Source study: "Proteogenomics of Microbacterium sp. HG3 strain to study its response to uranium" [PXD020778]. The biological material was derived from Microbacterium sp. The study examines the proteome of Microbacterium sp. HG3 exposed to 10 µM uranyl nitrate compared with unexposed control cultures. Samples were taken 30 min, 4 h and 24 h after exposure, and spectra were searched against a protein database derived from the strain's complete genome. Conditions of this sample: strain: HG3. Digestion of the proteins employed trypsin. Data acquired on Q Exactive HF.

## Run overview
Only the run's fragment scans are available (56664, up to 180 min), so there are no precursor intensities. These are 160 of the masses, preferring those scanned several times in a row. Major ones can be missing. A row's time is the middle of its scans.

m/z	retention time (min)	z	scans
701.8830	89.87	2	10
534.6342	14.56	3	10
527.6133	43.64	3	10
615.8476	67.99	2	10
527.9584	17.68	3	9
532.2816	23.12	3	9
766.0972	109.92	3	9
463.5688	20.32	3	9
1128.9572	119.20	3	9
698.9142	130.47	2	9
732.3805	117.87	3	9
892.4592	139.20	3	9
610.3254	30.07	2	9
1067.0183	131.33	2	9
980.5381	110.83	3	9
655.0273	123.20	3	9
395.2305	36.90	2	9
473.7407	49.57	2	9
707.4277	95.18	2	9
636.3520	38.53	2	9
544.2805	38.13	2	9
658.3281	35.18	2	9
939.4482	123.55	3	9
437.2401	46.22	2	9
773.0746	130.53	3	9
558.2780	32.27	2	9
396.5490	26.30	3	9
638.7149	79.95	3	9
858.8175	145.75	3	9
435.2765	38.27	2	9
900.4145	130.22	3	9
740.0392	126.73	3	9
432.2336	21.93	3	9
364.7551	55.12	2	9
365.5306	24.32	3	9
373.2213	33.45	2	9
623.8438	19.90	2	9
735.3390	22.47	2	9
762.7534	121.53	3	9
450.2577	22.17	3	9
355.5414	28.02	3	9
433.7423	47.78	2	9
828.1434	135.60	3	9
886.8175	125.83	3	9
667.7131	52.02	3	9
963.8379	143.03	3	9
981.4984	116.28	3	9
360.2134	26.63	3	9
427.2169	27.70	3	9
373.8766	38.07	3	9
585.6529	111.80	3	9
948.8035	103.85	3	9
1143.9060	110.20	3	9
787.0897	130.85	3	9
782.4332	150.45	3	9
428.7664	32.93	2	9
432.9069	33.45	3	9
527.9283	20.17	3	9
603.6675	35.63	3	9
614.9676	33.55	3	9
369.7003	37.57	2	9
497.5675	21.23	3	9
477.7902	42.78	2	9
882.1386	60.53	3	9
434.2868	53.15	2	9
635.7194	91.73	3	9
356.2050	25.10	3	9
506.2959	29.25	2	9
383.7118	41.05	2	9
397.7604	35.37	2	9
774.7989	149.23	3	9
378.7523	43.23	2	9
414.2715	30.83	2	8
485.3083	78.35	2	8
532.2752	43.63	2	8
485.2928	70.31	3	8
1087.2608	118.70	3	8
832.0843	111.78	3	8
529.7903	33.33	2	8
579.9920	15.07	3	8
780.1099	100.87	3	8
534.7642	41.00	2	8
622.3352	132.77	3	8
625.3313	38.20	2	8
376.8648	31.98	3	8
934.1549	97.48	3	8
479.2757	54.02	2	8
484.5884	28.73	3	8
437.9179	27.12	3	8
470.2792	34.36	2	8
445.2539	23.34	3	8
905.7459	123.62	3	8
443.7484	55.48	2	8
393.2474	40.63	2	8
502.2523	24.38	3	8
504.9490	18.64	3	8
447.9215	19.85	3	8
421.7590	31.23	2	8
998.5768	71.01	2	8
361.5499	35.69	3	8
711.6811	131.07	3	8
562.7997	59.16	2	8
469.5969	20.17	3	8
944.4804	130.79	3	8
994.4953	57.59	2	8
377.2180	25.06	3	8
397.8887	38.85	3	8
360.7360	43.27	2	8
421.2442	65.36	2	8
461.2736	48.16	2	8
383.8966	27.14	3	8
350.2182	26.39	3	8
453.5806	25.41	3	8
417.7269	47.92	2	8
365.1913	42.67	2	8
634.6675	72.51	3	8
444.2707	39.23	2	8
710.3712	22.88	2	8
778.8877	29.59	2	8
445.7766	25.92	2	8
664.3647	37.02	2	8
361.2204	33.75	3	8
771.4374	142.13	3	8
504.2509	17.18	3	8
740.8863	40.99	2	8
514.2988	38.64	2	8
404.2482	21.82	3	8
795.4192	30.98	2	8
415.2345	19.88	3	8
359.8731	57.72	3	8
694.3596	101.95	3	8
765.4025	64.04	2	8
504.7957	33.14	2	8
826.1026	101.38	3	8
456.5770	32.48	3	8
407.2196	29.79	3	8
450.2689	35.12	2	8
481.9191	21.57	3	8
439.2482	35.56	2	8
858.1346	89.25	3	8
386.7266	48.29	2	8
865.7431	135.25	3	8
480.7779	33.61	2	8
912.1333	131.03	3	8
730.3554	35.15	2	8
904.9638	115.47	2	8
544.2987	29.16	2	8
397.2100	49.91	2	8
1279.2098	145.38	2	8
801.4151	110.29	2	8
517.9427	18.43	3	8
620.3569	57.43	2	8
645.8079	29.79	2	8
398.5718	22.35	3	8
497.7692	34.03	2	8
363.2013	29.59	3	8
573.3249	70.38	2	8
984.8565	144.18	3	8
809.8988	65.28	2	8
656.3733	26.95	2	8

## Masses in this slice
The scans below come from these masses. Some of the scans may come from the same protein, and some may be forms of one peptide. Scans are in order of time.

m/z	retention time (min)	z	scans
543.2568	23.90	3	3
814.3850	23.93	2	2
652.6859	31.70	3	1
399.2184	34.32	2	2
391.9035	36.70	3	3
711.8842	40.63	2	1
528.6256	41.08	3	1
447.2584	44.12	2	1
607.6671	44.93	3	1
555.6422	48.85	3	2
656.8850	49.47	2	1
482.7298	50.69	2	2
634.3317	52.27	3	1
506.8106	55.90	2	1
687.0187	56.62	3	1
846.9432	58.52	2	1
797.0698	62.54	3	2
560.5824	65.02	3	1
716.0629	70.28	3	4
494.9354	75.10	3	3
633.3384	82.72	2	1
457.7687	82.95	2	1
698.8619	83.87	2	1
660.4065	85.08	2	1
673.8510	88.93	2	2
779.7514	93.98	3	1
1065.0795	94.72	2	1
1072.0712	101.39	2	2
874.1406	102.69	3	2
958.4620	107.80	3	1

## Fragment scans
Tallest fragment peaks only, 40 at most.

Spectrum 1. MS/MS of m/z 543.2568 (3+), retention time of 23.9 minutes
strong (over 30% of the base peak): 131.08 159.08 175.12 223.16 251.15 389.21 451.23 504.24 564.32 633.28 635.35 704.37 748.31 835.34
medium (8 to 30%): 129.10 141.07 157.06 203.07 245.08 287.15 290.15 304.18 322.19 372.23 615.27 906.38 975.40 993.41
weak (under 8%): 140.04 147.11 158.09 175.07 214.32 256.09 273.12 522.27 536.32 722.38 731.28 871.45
Suggested sequence: HIAEIASASDEDVDR
How sure: very strong
Peak labels: 835.34 is y7+, 175.12 is y1+, 451.23 is b4+, 223.16 is a2+, 633.28 is y5+, 564.32 is b5+, 251.15 is b2+, 159.08 is internal-AS, 748.31 is y6+, 504.24 is y4+, 704.37 is b7-H2O+, 389.21 is y3+, 131.08 is internal-AS-CO, 635.35 is b6+, 290.15 is y2+, 993.41 is y9+, 906.38 is y8+, 304.18 is b3-H2O+, 141.07 is internal-AS-H2O, 322.19 is b3+, 203.07 is internal-SD, 615.27 is y5-H2O+, 245.08 is internal-DE, 975.40 is y9-H2O+, 175.07 is internal-SD-CO, 536.32 is a5+, 273.12 is y2-NH3+, 722.38 is b7+, 158.09 is y1-NH3+, 731.28 is y6-NH3+

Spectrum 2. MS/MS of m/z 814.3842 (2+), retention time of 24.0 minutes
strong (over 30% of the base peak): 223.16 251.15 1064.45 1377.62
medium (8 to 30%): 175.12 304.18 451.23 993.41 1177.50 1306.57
The same neutral mass as scan 1, at another charge and at about the same time. Recurring here: scan 1's b2+, b4+, y1+ and y9+.
Suggested sequence: HIAEIASASDEDVDR
How sure: strong
Peak labels: 223.16 is a2+, 1377.62 is y13+, 251.15 is b2+, 1064.45 is y10+, 175.12 is y1+, 1306.57 is y12+, 993.41 is y9+, 451.23 is b4+, 304.18 is b3-H2O+

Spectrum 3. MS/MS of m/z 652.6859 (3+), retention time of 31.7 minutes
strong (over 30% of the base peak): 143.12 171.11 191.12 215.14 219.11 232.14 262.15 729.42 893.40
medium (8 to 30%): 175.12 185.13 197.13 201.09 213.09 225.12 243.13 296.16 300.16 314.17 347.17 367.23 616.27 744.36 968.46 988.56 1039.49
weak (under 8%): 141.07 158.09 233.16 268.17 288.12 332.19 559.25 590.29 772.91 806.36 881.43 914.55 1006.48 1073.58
Suggested sequence: ELAVAESLDNGKPIKESR
How sure: strong
Peak labels: 215.14 is a2+, 729.42 is y6+, 262.15 is y2+, 243.13 is b2+, 314.17 is b3+, 175.12 is y1+, 300.16 is internal-VAE, 296.16 is b3-H2O+, 225.12 is b2-H2O+, 288.12 is internal-AES, 914.55 is y8+, 158.09 is y1-NH3+
Probably mixed in: AFLGDSPMVASHKGPDDGR, charge 3, m/z 652.98; its peaks: 219.11 is b2+, 232.14 is y2+, 332.19 is b3+, 347.17 is y3+, 559.25 is y5+, 616.27 is y6+, 744.36 is y7+, 968.46 is y9+, 1039.49 is y10+

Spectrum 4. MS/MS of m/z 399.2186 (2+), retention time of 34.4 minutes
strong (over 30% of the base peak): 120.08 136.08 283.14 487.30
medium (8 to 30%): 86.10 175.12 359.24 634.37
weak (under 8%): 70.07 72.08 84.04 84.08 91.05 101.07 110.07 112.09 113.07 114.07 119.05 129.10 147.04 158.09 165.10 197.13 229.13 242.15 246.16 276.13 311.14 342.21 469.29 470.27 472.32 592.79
Suggested sequence: YAGFLAR
How sure: strong
Peak labels: 136.08 is Imm-Y, 120.08 is Imm-F, 175.12 is y1+, 634.37 is y6+, 359.24 is y3+, 86.10 is Imm-L/I, 246.16 is y2+, 229.13 is y2-NH3+, 276.13 is internal-AGF, 158.09 is y1-NH3+, 112.09 is Imm-R-NH3, 342.21 is y3-NH3+

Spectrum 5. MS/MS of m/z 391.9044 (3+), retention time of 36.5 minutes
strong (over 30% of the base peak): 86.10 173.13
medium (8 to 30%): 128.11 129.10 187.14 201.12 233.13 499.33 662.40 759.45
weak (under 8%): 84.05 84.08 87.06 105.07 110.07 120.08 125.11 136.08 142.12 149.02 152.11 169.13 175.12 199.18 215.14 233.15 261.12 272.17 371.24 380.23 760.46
Suggested sequence: SILTPYKVPR
How sure: very strong
Peak labels: 173.13 is a2+, 86.10 is Imm-L/I, 759.45 is y6+, 499.33 is y4+, 187.14 is internal-LT-CO, 233.13 is internal-PY-CO, 662.40 is y5+, 201.12 is b2+, 215.14 is internal-LT, 175.12 is y1+, 272.17 is y2+, 84.08 is Imm-K-NH3, 371.24 is y3+, 380.23 is y6++, 136.08 is Imm-Y, 261.12 is internal-PY

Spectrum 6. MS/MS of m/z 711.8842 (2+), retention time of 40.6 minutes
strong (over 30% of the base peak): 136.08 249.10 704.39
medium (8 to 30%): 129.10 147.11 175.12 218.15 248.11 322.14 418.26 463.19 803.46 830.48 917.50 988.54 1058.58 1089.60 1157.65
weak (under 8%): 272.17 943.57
Suggested sequence: LGYTANVSAQSIAK
How sure: very strong
Peak labels: 136.08 is Imm-Y, 704.39 is y7+, 917.50 is y9+, 988.54 is y10+, 1089.60 is y11+, 147.11 is y1+, 218.15 is y2+, 129.10 is y1-H2O+, 803.46 is y8+, 418.26 is y4+, 322.14 is internal-GYT

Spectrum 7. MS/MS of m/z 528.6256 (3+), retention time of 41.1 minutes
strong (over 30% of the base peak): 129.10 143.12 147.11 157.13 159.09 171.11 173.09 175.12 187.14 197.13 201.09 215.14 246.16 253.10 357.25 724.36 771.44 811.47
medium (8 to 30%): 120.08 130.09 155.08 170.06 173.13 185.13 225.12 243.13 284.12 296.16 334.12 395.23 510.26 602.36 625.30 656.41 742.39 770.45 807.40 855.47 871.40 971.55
Suggested sequence: ELAVAESLDNGKPIK
How sure: strong
Peak labels: 215.14 is a2+, 357.25 is y3+, 147.11 is y1+, 771.44 is y7+, 129.10 is y1-H2O+, 971.55 is y9+, 243.13 is b2+, 130.09 is y1-NH3+, 296.16 is b3-H2O+, 225.12 is b2-H2O+, 656.41 is y6+, 395.23 is b4-H2O+

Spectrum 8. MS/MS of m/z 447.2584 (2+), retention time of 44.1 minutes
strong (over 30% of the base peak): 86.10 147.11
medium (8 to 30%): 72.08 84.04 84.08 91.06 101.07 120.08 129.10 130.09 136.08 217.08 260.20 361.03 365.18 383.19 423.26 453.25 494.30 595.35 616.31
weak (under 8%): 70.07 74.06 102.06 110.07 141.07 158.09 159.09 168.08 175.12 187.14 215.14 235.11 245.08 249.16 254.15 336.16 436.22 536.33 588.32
Suggested sequence: QGLTAYLK
How sure: very strong
Peak labels: 86.10 is Imm-L/I, 147.11 is y1+, 129.10 is y1-H2O+, 130.09 is y1-NH3+, 84.08 is Imm-K-NH3, 136.08 is Imm-Y, 84.04 is Imm-Q-NH3, 260.20 is y2+, 101.07 is a1+, 616.31 is b6-H2O+, 595.35 is y5+, 494.30 is y4+, 453.25 is b5-H2O+, 383.19 is b4-NH3+, 423.26 is y3+, 74.06 is Imm-T, 336.16 is internal-TAY, 215.14 is internal-LT, 187.14 is internal-LT-CO, 168.08 is b2-H2O+, 235.11 is internal-AY, 158.09 is a2+

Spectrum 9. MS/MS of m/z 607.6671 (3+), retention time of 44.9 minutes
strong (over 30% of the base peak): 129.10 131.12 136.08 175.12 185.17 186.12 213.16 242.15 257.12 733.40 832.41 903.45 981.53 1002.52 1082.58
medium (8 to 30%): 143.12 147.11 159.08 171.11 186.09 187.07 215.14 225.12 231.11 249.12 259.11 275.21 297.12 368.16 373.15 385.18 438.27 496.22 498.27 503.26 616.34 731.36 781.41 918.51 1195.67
Suggested sequence: IQAGQQITTVDDLYKK
How sure: strong
Peak labels: 129.10 is y1-H2O+, 1082.58 is y9+, 242.15 is b2+, 981.53 is y8+, 257.12 is internal-QAG, 136.08 is Imm-Y, 225.12 is b2-NH3+, 385.18 is internal-QAGQ, 781.41 is y6+, 438.27 is y3+, 147.11 is y1+, 275.21 is y2+, 1195.67 is y10+, 498.27 is b5+
Probably mixed in: VLVATDLAQER, charge 2, m/z 607.84; its peaks: 175.12 is y1+, 213.16 is b2+, 503.26 is y4+, 616.34 is y5+, 832.41 is y7+, 903.45 is y8+, 1002.52 is y9+

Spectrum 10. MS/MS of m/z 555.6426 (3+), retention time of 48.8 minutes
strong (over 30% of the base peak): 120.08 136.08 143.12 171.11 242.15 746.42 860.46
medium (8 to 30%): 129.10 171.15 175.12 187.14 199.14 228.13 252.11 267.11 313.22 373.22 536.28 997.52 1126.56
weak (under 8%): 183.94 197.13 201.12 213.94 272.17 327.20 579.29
Suggested sequence: LGAVVVEHNPLYTPR
How sure: very strong
Peak labels: 171.11 is b2+, 746.42 is y6+, 242.15 is b3+, 143.12 is a2+, 136.08 is Imm-Y, 860.46 is y7+, 228.13 is internal-GAV, 997.52 is y8+, 171.15 is internal-VV-CO, 175.12 is y1+, 199.14 is internal-VV, 536.28 is y4+, 252.11 is internal-HN, 1126.56 is y9+, 373.22 is y3+, 267.11 is internal-EH, 272.17 is y2+, 327.20 is internal-GAVV

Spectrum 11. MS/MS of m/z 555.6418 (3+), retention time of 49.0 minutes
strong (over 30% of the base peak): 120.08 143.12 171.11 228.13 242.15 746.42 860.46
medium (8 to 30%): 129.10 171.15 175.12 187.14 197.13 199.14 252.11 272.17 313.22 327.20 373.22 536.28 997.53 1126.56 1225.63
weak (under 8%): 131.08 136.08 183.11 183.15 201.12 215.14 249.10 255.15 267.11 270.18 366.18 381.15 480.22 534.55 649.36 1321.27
Same precursor as scan 10 and at about the same time. Recurring here: that scan's y1+, y2+, y3+, y4+, y6+, y7+, y8+ and y9+.
Suggested sequence: LGAVVVEHNPLYTPR
How sure: very strong
Peak labels: 171.11 is b2+, 746.42 is y6+, 143.12 is a2+, 242.15 is b3+, 860.46 is y7+, 228.13 is internal-GAV, 175.12 is y1+, 536.28 is y4+, 997.53 is y8+, 171.15 is internal-VV-CO, 1126.56 is y9+, 373.22 is y3+, 272.17 is y2+, 327.20 is internal-GAVV, 252.11 is internal-HN, 1225.63 is y10+, 199.14 is internal-VV, 480.22 is internal-VEHN, 270.18 is internal-AVV, 249.10 is internal-EH-H2O, 136.08 is Imm-Y, 649.36 is y5+, 255.15 is y2-NH3+, 267.11 is internal-EH, 366.18 is internal-VEH, 381.15 is internal-EHN

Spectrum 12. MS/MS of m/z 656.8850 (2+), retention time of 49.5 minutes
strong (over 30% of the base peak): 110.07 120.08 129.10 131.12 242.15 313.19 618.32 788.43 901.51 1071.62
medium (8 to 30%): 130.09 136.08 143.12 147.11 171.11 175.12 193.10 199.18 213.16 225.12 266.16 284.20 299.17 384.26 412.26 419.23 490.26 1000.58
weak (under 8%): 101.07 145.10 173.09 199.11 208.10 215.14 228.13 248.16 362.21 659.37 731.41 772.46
Suggested sequence: LQAVLGIGAAGSGAK
How sure: very strong
Peak labels: 242.15 is b2+, 313.19 is b3+, 788.43 is y10+, 901.51 is y11+, 1071.62 is y13+, 129.10 is y1-H2O+, 618.32 is y8+, 299.17 is internal-QAV, 1000.58 is y12+, 419.23 is y5+, 412.26 is b4+, 225.12 is b2-NH3+, 490.26 is y6+, 147.11 is y1+, 171.11 is internal-AV, 384.26 is a4+, 130.09 is y1-NH3+, 143.12 is internal-AV-CO, 213.16 is internal-VL, 284.20 is internal-AVL, 731.41 is y9+, 362.21 is y4+, 228.13 is internal-GIG, 101.07 is Imm-Q

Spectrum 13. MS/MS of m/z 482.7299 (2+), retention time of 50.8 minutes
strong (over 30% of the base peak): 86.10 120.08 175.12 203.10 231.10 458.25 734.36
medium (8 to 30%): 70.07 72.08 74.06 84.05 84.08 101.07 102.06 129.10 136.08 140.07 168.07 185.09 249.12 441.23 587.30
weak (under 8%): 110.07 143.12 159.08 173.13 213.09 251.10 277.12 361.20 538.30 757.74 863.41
Suggested sequence: TEFEPWR
How sure: very strong
Peak labels: 203.10 is a2+, 734.36 is y5+, 458.25 is y3+, 120.08 is Imm-F, 231.10 is b2+, 175.12 is y1+, 74.06 is a1+, 84.05 is Imm-E-H2O, 70.07 is Imm-P, 102.06 is Imm-E, 441.23 is y3-NH3+, 587.30 is y4+, 249.12 is internal-EF-CO, 863.41 is y6+, 213.09 is b2-H2O+, 361.20 is y2+, 277.12 is internal-EF

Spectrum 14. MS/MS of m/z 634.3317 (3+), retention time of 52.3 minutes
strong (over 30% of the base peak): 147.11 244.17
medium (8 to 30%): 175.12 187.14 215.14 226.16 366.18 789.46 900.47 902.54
Suggested sequence: RYPGNQLAHC(cam)FSILPK
How sure: weak
Peak labels: 244.17 is y2+, 147.11 is y1+, 226.16 is y2-H2O+, 900.47 is b8+

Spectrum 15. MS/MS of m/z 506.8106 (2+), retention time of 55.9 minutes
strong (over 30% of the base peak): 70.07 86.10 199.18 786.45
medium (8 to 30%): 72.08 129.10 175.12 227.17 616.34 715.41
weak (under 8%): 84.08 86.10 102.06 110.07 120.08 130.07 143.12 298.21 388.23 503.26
Suggested sequence: LLAVIDNVR
How sure: very strong
Peak labels: 86.10 is Imm-L/I, 786.45 is y7+, 199.18 is a2+, 227.17 is b2+, 72.08 is Imm-V, 616.34 is y5+, 175.12 is y1+, 715.41 is y6+, 298.21 is b3+, 388.23 is y3+, 503.26 is y4+

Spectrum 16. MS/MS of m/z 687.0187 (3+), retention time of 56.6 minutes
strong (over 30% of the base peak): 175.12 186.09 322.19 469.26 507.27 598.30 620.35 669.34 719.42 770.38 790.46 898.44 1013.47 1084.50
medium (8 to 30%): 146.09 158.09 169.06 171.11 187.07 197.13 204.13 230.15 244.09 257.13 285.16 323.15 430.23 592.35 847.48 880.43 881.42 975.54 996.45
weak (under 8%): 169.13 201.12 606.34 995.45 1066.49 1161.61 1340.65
Suggested sequence: ALHGQIVAGQADQTAEFFR
How sure: very strong
Peak labels: 186.09 is internal-GQ, 719.42 is b7+, 620.35 is b6+, 669.34 is y5+, 770.38 is y6+, 1013.47 is y8+, 1084.50 is y9+, 790.46 is b8+, 898.44 is y7+, 598.30 is y4+, 469.26 is y3+, 322.19 is b3+, 507.27 is b5+, 175.12 is y1+, 257.13 is internal-AGQ, 881.42 is y7-NH3+, 975.54 is b10+, 847.48 is b9+, 244.09 is internal-DQ, 171.11 is internal-VA, 880.43 is y7-H2O+, 592.35 is a6+, 158.09 is y1-NH3+, 323.15 is internal-HGQ, 996.45 is y8-NH3+, 187.07 is internal-AD, 1161.61 is b12+, 1066.49 is y9-H2O+

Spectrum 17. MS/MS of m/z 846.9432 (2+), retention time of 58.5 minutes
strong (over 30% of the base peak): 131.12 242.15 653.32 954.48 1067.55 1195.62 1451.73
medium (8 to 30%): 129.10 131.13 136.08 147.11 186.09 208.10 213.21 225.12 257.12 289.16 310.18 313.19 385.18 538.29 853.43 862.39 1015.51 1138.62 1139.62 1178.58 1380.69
Compared with scan 9, the neutral mass is about 128.11 Da lighter. The peaks in common include that scan's b2+ and y1+. Shifted by that mass: that scan's y6+ to 653.32 (y5+ here), y8+ to 853.43 (y7+ here), y9+ to 954.48 (y8+ here), y10+ to 1067.55 (y9+ here).
Suggested sequence: IQAGQQITTVDDLYK
How sure: very strong
Peak labels: 242.15 is b2+, 954.48 is y8+, 1451.73 is y13+, 1067.55 is y9+, 653.32 is y5+, 1195.62 is y10+, 313.19 is b3+, 257.12 is internal-QQ, 853.43 is y7+, 136.08 is Imm-Y, 1380.69 is y12+, 225.12 is b2-NH3+, 385.18 is internal-QAGQ, 147.11 is y1+, 310.18 is y2+, 129.10 is y1-H2O+, 538.29 is y4+, 1178.58 is y10-NH3+, 186.09 is internal-GQ

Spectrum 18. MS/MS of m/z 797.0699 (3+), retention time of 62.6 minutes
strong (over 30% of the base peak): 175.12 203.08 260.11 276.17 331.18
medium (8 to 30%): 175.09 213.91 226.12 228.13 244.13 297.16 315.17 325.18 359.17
Suggested sequence: MAGVSPGAVSFALNGRPGVSEETR
How sure: weak
Peak labels: 260.11 is b3+, 203.08 is b2+, 331.18 is a4+, 276.17 is y2+, 175.12 is y1+, 175.09 is a2+, 315.17 is internal-AGVS, 226.12 is internal-PGA, 359.17 is b4+, 325.18 is internal-PGAV, 244.13 is internal-GVS, 228.13 is internal-LN

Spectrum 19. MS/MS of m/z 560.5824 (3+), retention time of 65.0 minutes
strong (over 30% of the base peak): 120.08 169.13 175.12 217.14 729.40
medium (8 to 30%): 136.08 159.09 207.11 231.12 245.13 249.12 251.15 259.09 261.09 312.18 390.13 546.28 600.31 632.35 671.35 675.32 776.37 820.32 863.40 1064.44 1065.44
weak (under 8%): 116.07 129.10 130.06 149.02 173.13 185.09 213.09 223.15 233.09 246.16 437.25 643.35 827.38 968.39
Suggested sequence: IMEELPFYDDDHR
How sure: strong
Peak labels: 120.08 is Imm-F, 217.14 is a2+, 175.12 is y1+, 312.18 is y2+, 136.08 is Imm-Y, 1064.44 is y8+, 259.09 is internal-EE, 390.13 is internal-MEE, 261.09 is internal-ME, 245.13 is b2+, 820.32 is y6+, 233.09 is internal-ME-CO
Probably mixed in: HLSVYAFSTENWAR, charge 3, m/z 560.94; its peaks: 246.16 is y2+, 251.15 is b2+, 437.25 is b4+, 546.28 is y4+, 600.31 is b5+, 671.35 is b6+, 675.32 is y5+, 776.37 is y6+, 863.40 is y7+

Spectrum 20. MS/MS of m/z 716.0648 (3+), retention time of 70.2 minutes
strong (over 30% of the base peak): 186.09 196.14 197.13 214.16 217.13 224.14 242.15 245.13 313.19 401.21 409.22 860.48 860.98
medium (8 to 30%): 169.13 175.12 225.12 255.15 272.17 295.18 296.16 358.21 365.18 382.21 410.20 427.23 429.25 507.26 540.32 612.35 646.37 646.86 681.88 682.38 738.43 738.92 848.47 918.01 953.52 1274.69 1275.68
Suggested sequence: QLANPFLAPDLTPRPAATPR
How sure: very strong
Peak labels: 214.16 is a2+, 242.15 is b2+, 860.98 is y16++ isotope, 313.19 is b3+, 217.13 is internal-PF-CO, 245.13 is internal-PF, 409.22 is b4-H2O+, 224.14 is b2-H2O+, 860.48 is y16++, 186.09 is internal-AN, 410.20 is b4-NH3+, 358.21 is internal-PFL, 175.12 is y1+, 296.16 is b3-NH3+, 225.12 is b2-NH3+, 295.18 is b3-H2O+, 682.38 is y13++ isotope, 540.32 is y10++, 681.88 is y13++, 1274.69 is y12-NH3+, 427.23 is b4+, 612.35 is y6+, 429.25 is internal-PFLA, 646.86 is y12++ isotope, 738.43 is y14++, 646.37 is y12++, 848.47 is y8-NH3+, 255.15 is y2-NH3+, 272.17 is y2+, 507.26 is b5-NH3+

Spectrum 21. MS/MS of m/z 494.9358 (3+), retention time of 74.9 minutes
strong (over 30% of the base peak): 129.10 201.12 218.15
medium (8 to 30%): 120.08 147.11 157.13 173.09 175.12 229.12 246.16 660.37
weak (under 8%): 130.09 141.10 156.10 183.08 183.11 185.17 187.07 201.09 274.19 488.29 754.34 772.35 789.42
Suggested sequence: unassigned

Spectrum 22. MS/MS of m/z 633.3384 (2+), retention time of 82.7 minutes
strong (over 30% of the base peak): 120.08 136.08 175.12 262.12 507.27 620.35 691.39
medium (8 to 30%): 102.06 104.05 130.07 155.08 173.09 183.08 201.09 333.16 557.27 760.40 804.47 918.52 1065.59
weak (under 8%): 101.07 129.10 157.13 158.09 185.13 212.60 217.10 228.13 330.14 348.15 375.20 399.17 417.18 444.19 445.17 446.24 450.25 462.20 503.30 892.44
Suggested sequence: EAFNLALGGFAR
How sure: very strong
Peak labels: 120.08 is Imm-F, 691.39 is y7+, 620.35 is y6+, 507.27 is y5+, 175.12 is y1+, 262.12 is internal-FN, 918.52 is y9+, 201.09 is b2+, 804.47 is y8+, 173.09 is a2+, 557.27 is b5-H2O+, 102.06 is a1+, 1065.59 is y10+, 183.08 is b2-H2O+, 333.16 is internal-AFN, 348.15 is b3+, 228.13 is internal-NL, 444.19 is b4-H2O+, 330.14 is b3-H2O+, 375.20 is internal-FNL, 445.17 is b4-NH3+, 157.13 is internal-LA-CO, 450.25 is y4+, 158.09 is y1-NH3+, 446.24 is internal-AFNL, 462.20 is b4+, 185.13 is internal-LA

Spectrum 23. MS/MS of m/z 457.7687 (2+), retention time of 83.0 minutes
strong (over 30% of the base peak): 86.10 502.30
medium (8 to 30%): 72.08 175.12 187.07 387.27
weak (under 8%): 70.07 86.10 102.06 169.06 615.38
Suggested sequence: EGLLDVLR
How sure: very strong
Peak labels: 86.10 is Imm-L/I, 502.30 is y4+, 175.12 is y1+, 187.07 is b2+, 72.08 is Imm-V, 387.27 is y3+, 615.38 is y5+, 102.06 is a1+, 169.06 is b2-H2O+

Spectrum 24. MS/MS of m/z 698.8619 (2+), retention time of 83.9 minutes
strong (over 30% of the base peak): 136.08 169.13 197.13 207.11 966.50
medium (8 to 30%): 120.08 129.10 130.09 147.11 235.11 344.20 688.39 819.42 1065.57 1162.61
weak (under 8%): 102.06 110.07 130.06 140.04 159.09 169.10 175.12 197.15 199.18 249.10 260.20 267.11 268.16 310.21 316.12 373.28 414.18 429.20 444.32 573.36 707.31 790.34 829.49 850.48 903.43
Suggested sequence: YAPVFMDEALIK
How sure: very strong
Peak labels: 169.13 is internal-PV-CO, 966.50 is y8+, 197.13 is internal-PV, 136.08 is Imm-Y, 207.11 is a2+, 819.42 is y7+, 120.08 is Imm-F, 147.11 is y1+, 1065.57 is y9+, 235.11 is b2+, 1162.61 is y10+, 344.20 is internal-PVF, 129.10 is y1-H2O+, 130.09 is y1-NH3+, 688.39 is y6+, 260.20 is y2+, 573.36 is y5+, 102.06 is Imm-E, 169.10 is internal-AP, 429.20 is internal-DEAL, 444.32 is y4+, 316.12 is internal-DEA, 373.28 is y3+, 268.16 is internal-APV

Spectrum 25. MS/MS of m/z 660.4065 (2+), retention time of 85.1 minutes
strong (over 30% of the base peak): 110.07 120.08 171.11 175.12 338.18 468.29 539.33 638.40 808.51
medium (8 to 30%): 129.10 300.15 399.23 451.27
Suggested sequence: VALDLGLVAPPVR
How sure: very strong
Peak labels: 808.51 is y8+, 468.29 is y4+, 539.33 is y5+, 638.40 is y6+, 175.12 is y1+, 171.11 is b2+, 451.27 is y4-NH3+, 399.23 is b4+, 300.15 is internal-ALD

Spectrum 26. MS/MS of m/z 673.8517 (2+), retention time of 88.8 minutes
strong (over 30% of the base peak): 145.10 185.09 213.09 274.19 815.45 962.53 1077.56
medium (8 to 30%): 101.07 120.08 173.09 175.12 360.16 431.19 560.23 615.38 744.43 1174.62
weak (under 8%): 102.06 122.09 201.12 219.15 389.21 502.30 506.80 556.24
Suggested sequence: TAPDFAELIDVR
How sure: very strong
Peak labels: 274.19 is y2+, 213.09 is internal-PD, 962.53 is y8+, 145.10 is a2+, 1077.56 is y9+, 815.45 is y7+, 185.09 is internal-PD-CO, 744.43 is y6+, 1174.62 is y10+, 360.16 is internal-PDF, 120.08 is Imm-F, 175.12 is y1+, 615.38 is y5+, 173.09 is b2+, 431.19 is internal-APDF, 560.23 is internal-PDFAE, 389.21 is y3+, 502.30 is y4+, 102.06 is Imm-E

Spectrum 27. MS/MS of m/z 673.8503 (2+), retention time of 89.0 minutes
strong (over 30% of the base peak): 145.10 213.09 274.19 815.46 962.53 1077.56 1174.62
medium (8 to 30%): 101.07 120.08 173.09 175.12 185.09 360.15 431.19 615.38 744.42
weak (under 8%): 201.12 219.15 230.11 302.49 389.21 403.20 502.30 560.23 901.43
The same precursor as scan 26 and at about the same time. The peaks in common include that scan's y3+, y4+, y5+, y6+, y7+, y8+, y9+ and y10+.
Suggested sequence: TAPDFAELIDVR
How sure: very strong
Peak labels: 274.19 is y2+, 213.09 is internal-PD, 815.46 is y7+, 145.10 is a2+, 962.53 is y8+, 1077.56 is y9+, 1174.62 is y10+, 744.42 is y6+, 185.09 is internal-PD-CO, 120.08 is Imm-F, 360.15 is internal-PDF, 615.38 is y5+, 175.12 is y1+, 173.09 is b2+, 431.19 is internal-APDF, 389.21 is y3+, 560.23 is internal-PDFAE, 502.30 is y4+

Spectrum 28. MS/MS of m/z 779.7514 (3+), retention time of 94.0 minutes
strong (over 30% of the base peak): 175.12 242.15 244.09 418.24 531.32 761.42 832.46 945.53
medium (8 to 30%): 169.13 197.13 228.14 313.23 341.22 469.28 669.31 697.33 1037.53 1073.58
Suggested sequence: AGLVQPGEGINEVQLATELGVSR
How sure: strong
Peak labels: 242.15 is b3+, 761.42 is y7+, 832.46 is y8+, 418.24 is y4+, 175.12 is y1+, 531.32 is y5+, 945.53 is y9+, 244.09 is internal-NE, 228.14 is internal-VQ, 341.22 is b4+, 469.28 is b5+, 313.23 is a4+, 1073.58 is y10+

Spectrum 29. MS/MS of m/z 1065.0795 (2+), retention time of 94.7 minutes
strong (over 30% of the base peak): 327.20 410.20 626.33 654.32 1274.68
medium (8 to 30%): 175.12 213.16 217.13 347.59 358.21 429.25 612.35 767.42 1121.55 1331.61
Relative to scan 20, the neutral mass is about 17.03 Da lighter. The peaks in common include scan 20's y1+ and y6+. Moved by the same mass: that scan's b4+ to 410.20.
Suggested sequence: (pyro)-QLANPFLAPDLTPRPAATPR
How sure: strong
Peak labels: 1274.68 is y12-NH3+, 654.32 is b6+, 410.20 is b4+, 626.33 is a6+, 175.12 is y1+, 358.21 is internal-PFL, 767.42 is b7+, 612.35 is y6+, 429.25 is internal-PFLA

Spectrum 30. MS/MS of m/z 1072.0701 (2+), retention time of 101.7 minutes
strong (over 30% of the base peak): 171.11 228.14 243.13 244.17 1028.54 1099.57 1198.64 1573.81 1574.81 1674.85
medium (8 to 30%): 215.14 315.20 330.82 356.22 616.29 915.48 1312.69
Suggested sequence: ELIITGGFNVAPTEVENALR
How sure: strong
Peak labels: 1099.57 is y10+, 1028.54 is y9+, 1674.85 is y16+, 243.13 is b2+, 1574.81 is y15+ isotope, 1573.81 is y15+, 171.11 is internal-VA, 1198.64 is y11+, 1312.69 is y12+, 356.22 is b3+, 215.14 is a2+

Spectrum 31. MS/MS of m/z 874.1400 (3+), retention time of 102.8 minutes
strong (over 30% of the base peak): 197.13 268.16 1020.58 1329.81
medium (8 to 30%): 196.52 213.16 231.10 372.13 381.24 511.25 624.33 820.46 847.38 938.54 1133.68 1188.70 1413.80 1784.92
Suggested sequence: AGDPVAIVLPNC(cam)PQHIVAFYAVLR
How sure: strong
Peak labels: 268.16 is internal-PVA, 1413.80 is y12+, 938.54 is y8+, 372.13 is internal-PNC(cam), 511.25 is b6+, 624.33 is b7+, 1188.70 is y10+, 1784.92 is y15+

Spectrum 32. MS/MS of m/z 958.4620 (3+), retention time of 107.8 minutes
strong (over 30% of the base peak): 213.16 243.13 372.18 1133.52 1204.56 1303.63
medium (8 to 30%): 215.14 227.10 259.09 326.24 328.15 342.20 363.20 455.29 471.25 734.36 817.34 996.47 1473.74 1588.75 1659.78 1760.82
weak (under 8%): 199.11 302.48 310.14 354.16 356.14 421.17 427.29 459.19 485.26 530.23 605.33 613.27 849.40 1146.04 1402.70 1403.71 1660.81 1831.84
Suggested sequence: LVLEEPETMATADAVVAHFDELESTR
How sure: strong
Peak labels: 213.16 is b2+, 243.13 is internal-LE, 372.18 is internal-LEE, 1303.63 is y11+, 1204.56 is y10+, 1133.52 is y9+, 227.10 is internal-EP, 215.14 is internal-LE-CO, 326.24 is b3+, 328.15 is internal-PET, 455.29 is b4+, 996.47 is y8+, 1473.74 is y13+, 259.09 is internal-EE, 734.36 is y6+, 1760.82 is y16+, 471.25 is internal-VLEE, 1588.75 is y14+, 363.20 is y3+, 1659.78 is y15+, 342.20 is internal-VLE, 1403.71 is y12+ isotope, 199.11 is internal-EP-CO, 354.16 is internal-LEE-H2O, 1402.70 is y12+, 427.29 is a4+, 310.14 is internal-PET-H2O, 356.14 is internal-EEP, 530.23 is internal-PETMA, 849.40 is y7+, 605.33 is y5+, 459.19 is internal-PETM

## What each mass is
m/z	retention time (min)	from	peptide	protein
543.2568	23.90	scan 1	HIAEIASASDEDVDR	Aldehyde dehydrogenase family protein (A0ACD4BA85)
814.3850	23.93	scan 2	HIAEIASASDEDVDR	Aldehyde dehydrogenase family protein (A0ACD4BA85)
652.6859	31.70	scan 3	ELAVAESLDNGKPIKESR	Aldehyde dehydrogenase family protein (A0ACD4BA85)
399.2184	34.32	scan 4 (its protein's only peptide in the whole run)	YAGFLAR	Carrier domain-containing protein (A0A4Y4B642) (rests on one peptide)
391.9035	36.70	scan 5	SILTPYKVPR	Long-chain-fatty-acid--CoA ligase (A0AAJ5V8V4)
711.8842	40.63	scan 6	LGYTANVSAQSIAK	-
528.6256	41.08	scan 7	ELAVAESLDNGKPIK	Aldehyde dehydrogenase family protein (A0ACD4BA85)
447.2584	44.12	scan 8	QGLTAYLK	Aldehyde dehydrogenase family protein (A0ACD4BA85)
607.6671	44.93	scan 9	IQAGQQITTVDDLYKK	AAA family ATPase (A0ACD4B231)
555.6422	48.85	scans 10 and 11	LGAVVVEHNPLYTPR	Long-chain-fatty-acid--CoA ligase (A0AAJ5V8V4)
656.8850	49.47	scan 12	LQAVLGIGAAGSGAK	AAA family ATPase (A0ACD4B231)
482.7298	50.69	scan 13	TEFEPWR	AAA family ATPase (A0ACD4B231)
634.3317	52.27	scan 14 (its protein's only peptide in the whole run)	RYPGNQLAHC(cam)FSILPK (uncertain)	PHP domain-containing protein (A0AAJ6AQJ2), if the peptide is right (rests on one peptide)
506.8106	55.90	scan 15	LLAVIDNVR	GntR family transcriptional regulator (A0AAD3ZXJ8)
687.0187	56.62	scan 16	ALHGQIVAGQADQTAEFFR	-
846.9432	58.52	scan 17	IQAGQQITTVDDLYK	AAA family ATPase (A0ACD4B231)
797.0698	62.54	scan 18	MAGVSPGAVSFALNGRPGVSEETR (uncertain)	-
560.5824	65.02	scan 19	IMEELPFYDDDHR	AAA family ATPase (A0ACD4B231)
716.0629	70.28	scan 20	QLANPFLAPDLTPRPAATPR	-
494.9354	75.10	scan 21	unknown	-
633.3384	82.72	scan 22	EAFNLALGGFAR	AAA family ATPase (A0ACD4B231)
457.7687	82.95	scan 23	EGLLDVLR	AAA family ATPase (A0ACD4B231)
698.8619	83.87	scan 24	YAPVFMDEALIK	AAA family ATPase (A0ACD4B231)
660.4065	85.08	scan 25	VALDLGLVAPPVR	-
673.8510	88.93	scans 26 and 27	TAPDFAELIDVR	AAA family ATPase (A0ACD4B231)
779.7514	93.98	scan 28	AGLVQPGEGINEVQLATELGVSR	GntR family transcriptional regulator (A0AAD3ZXJ8)
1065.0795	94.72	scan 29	(pyro)-QLANPFLAPDLTPRPAATPR	-
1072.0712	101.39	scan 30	ELIITGGFNVAPTEVENALR	Long-chain-fatty-acid--CoA ligase (A0AAJ5V8V4)
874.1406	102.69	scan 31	AGDPVAIVLPNC(cam)PQHIVAFYAVLR	Long-chain-fatty-acid--CoA ligase (A0AAJ5V8V4)
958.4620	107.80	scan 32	LVLEEPETMATADAVVAHFDELESTR	AAA family ATPase (A0ACD4B231)

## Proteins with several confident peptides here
- Scans 1, 2, 3, 7 and 8: 4 peptides of Aldehyde dehydrogenase family protein (NMQ05_07535, A0ACD4BA85, Microbacterium maritypicum). These scans cover residues 48-62, 100-117 and 469-476 of its 480 residues.
- Scans 5, 10, 11, 30 and 31: 4 peptides of Long-chain-fatty-acid--CoA ligase (PWF71_08770, A0AAJ5V8V4, Microbacterium maritypicum). These scans cover residues 76-114, 461-480 and 525-534 of its 566 residues.
- Scans 9, 12, 13, 17, 19, 22, 23, 24, 26, 27 and 32: 10 peptides of AAA family ATPase (NMQ05_09970, A0ACD4B231, Microbacterium maritypicum). These scans cover residues 205-219, 227-268, 359-366, 501-519, 911-923, 976-987 and 1045-1056 of its 1119 residues.
- Scans 15 and 28: 2 peptides of GntR family transcriptional regulator (F6W70_11030, A0AAD3ZXJ8, Microbacterium maritypicum). These scans cover residues 22-44 and 145-153 of its 218 residues.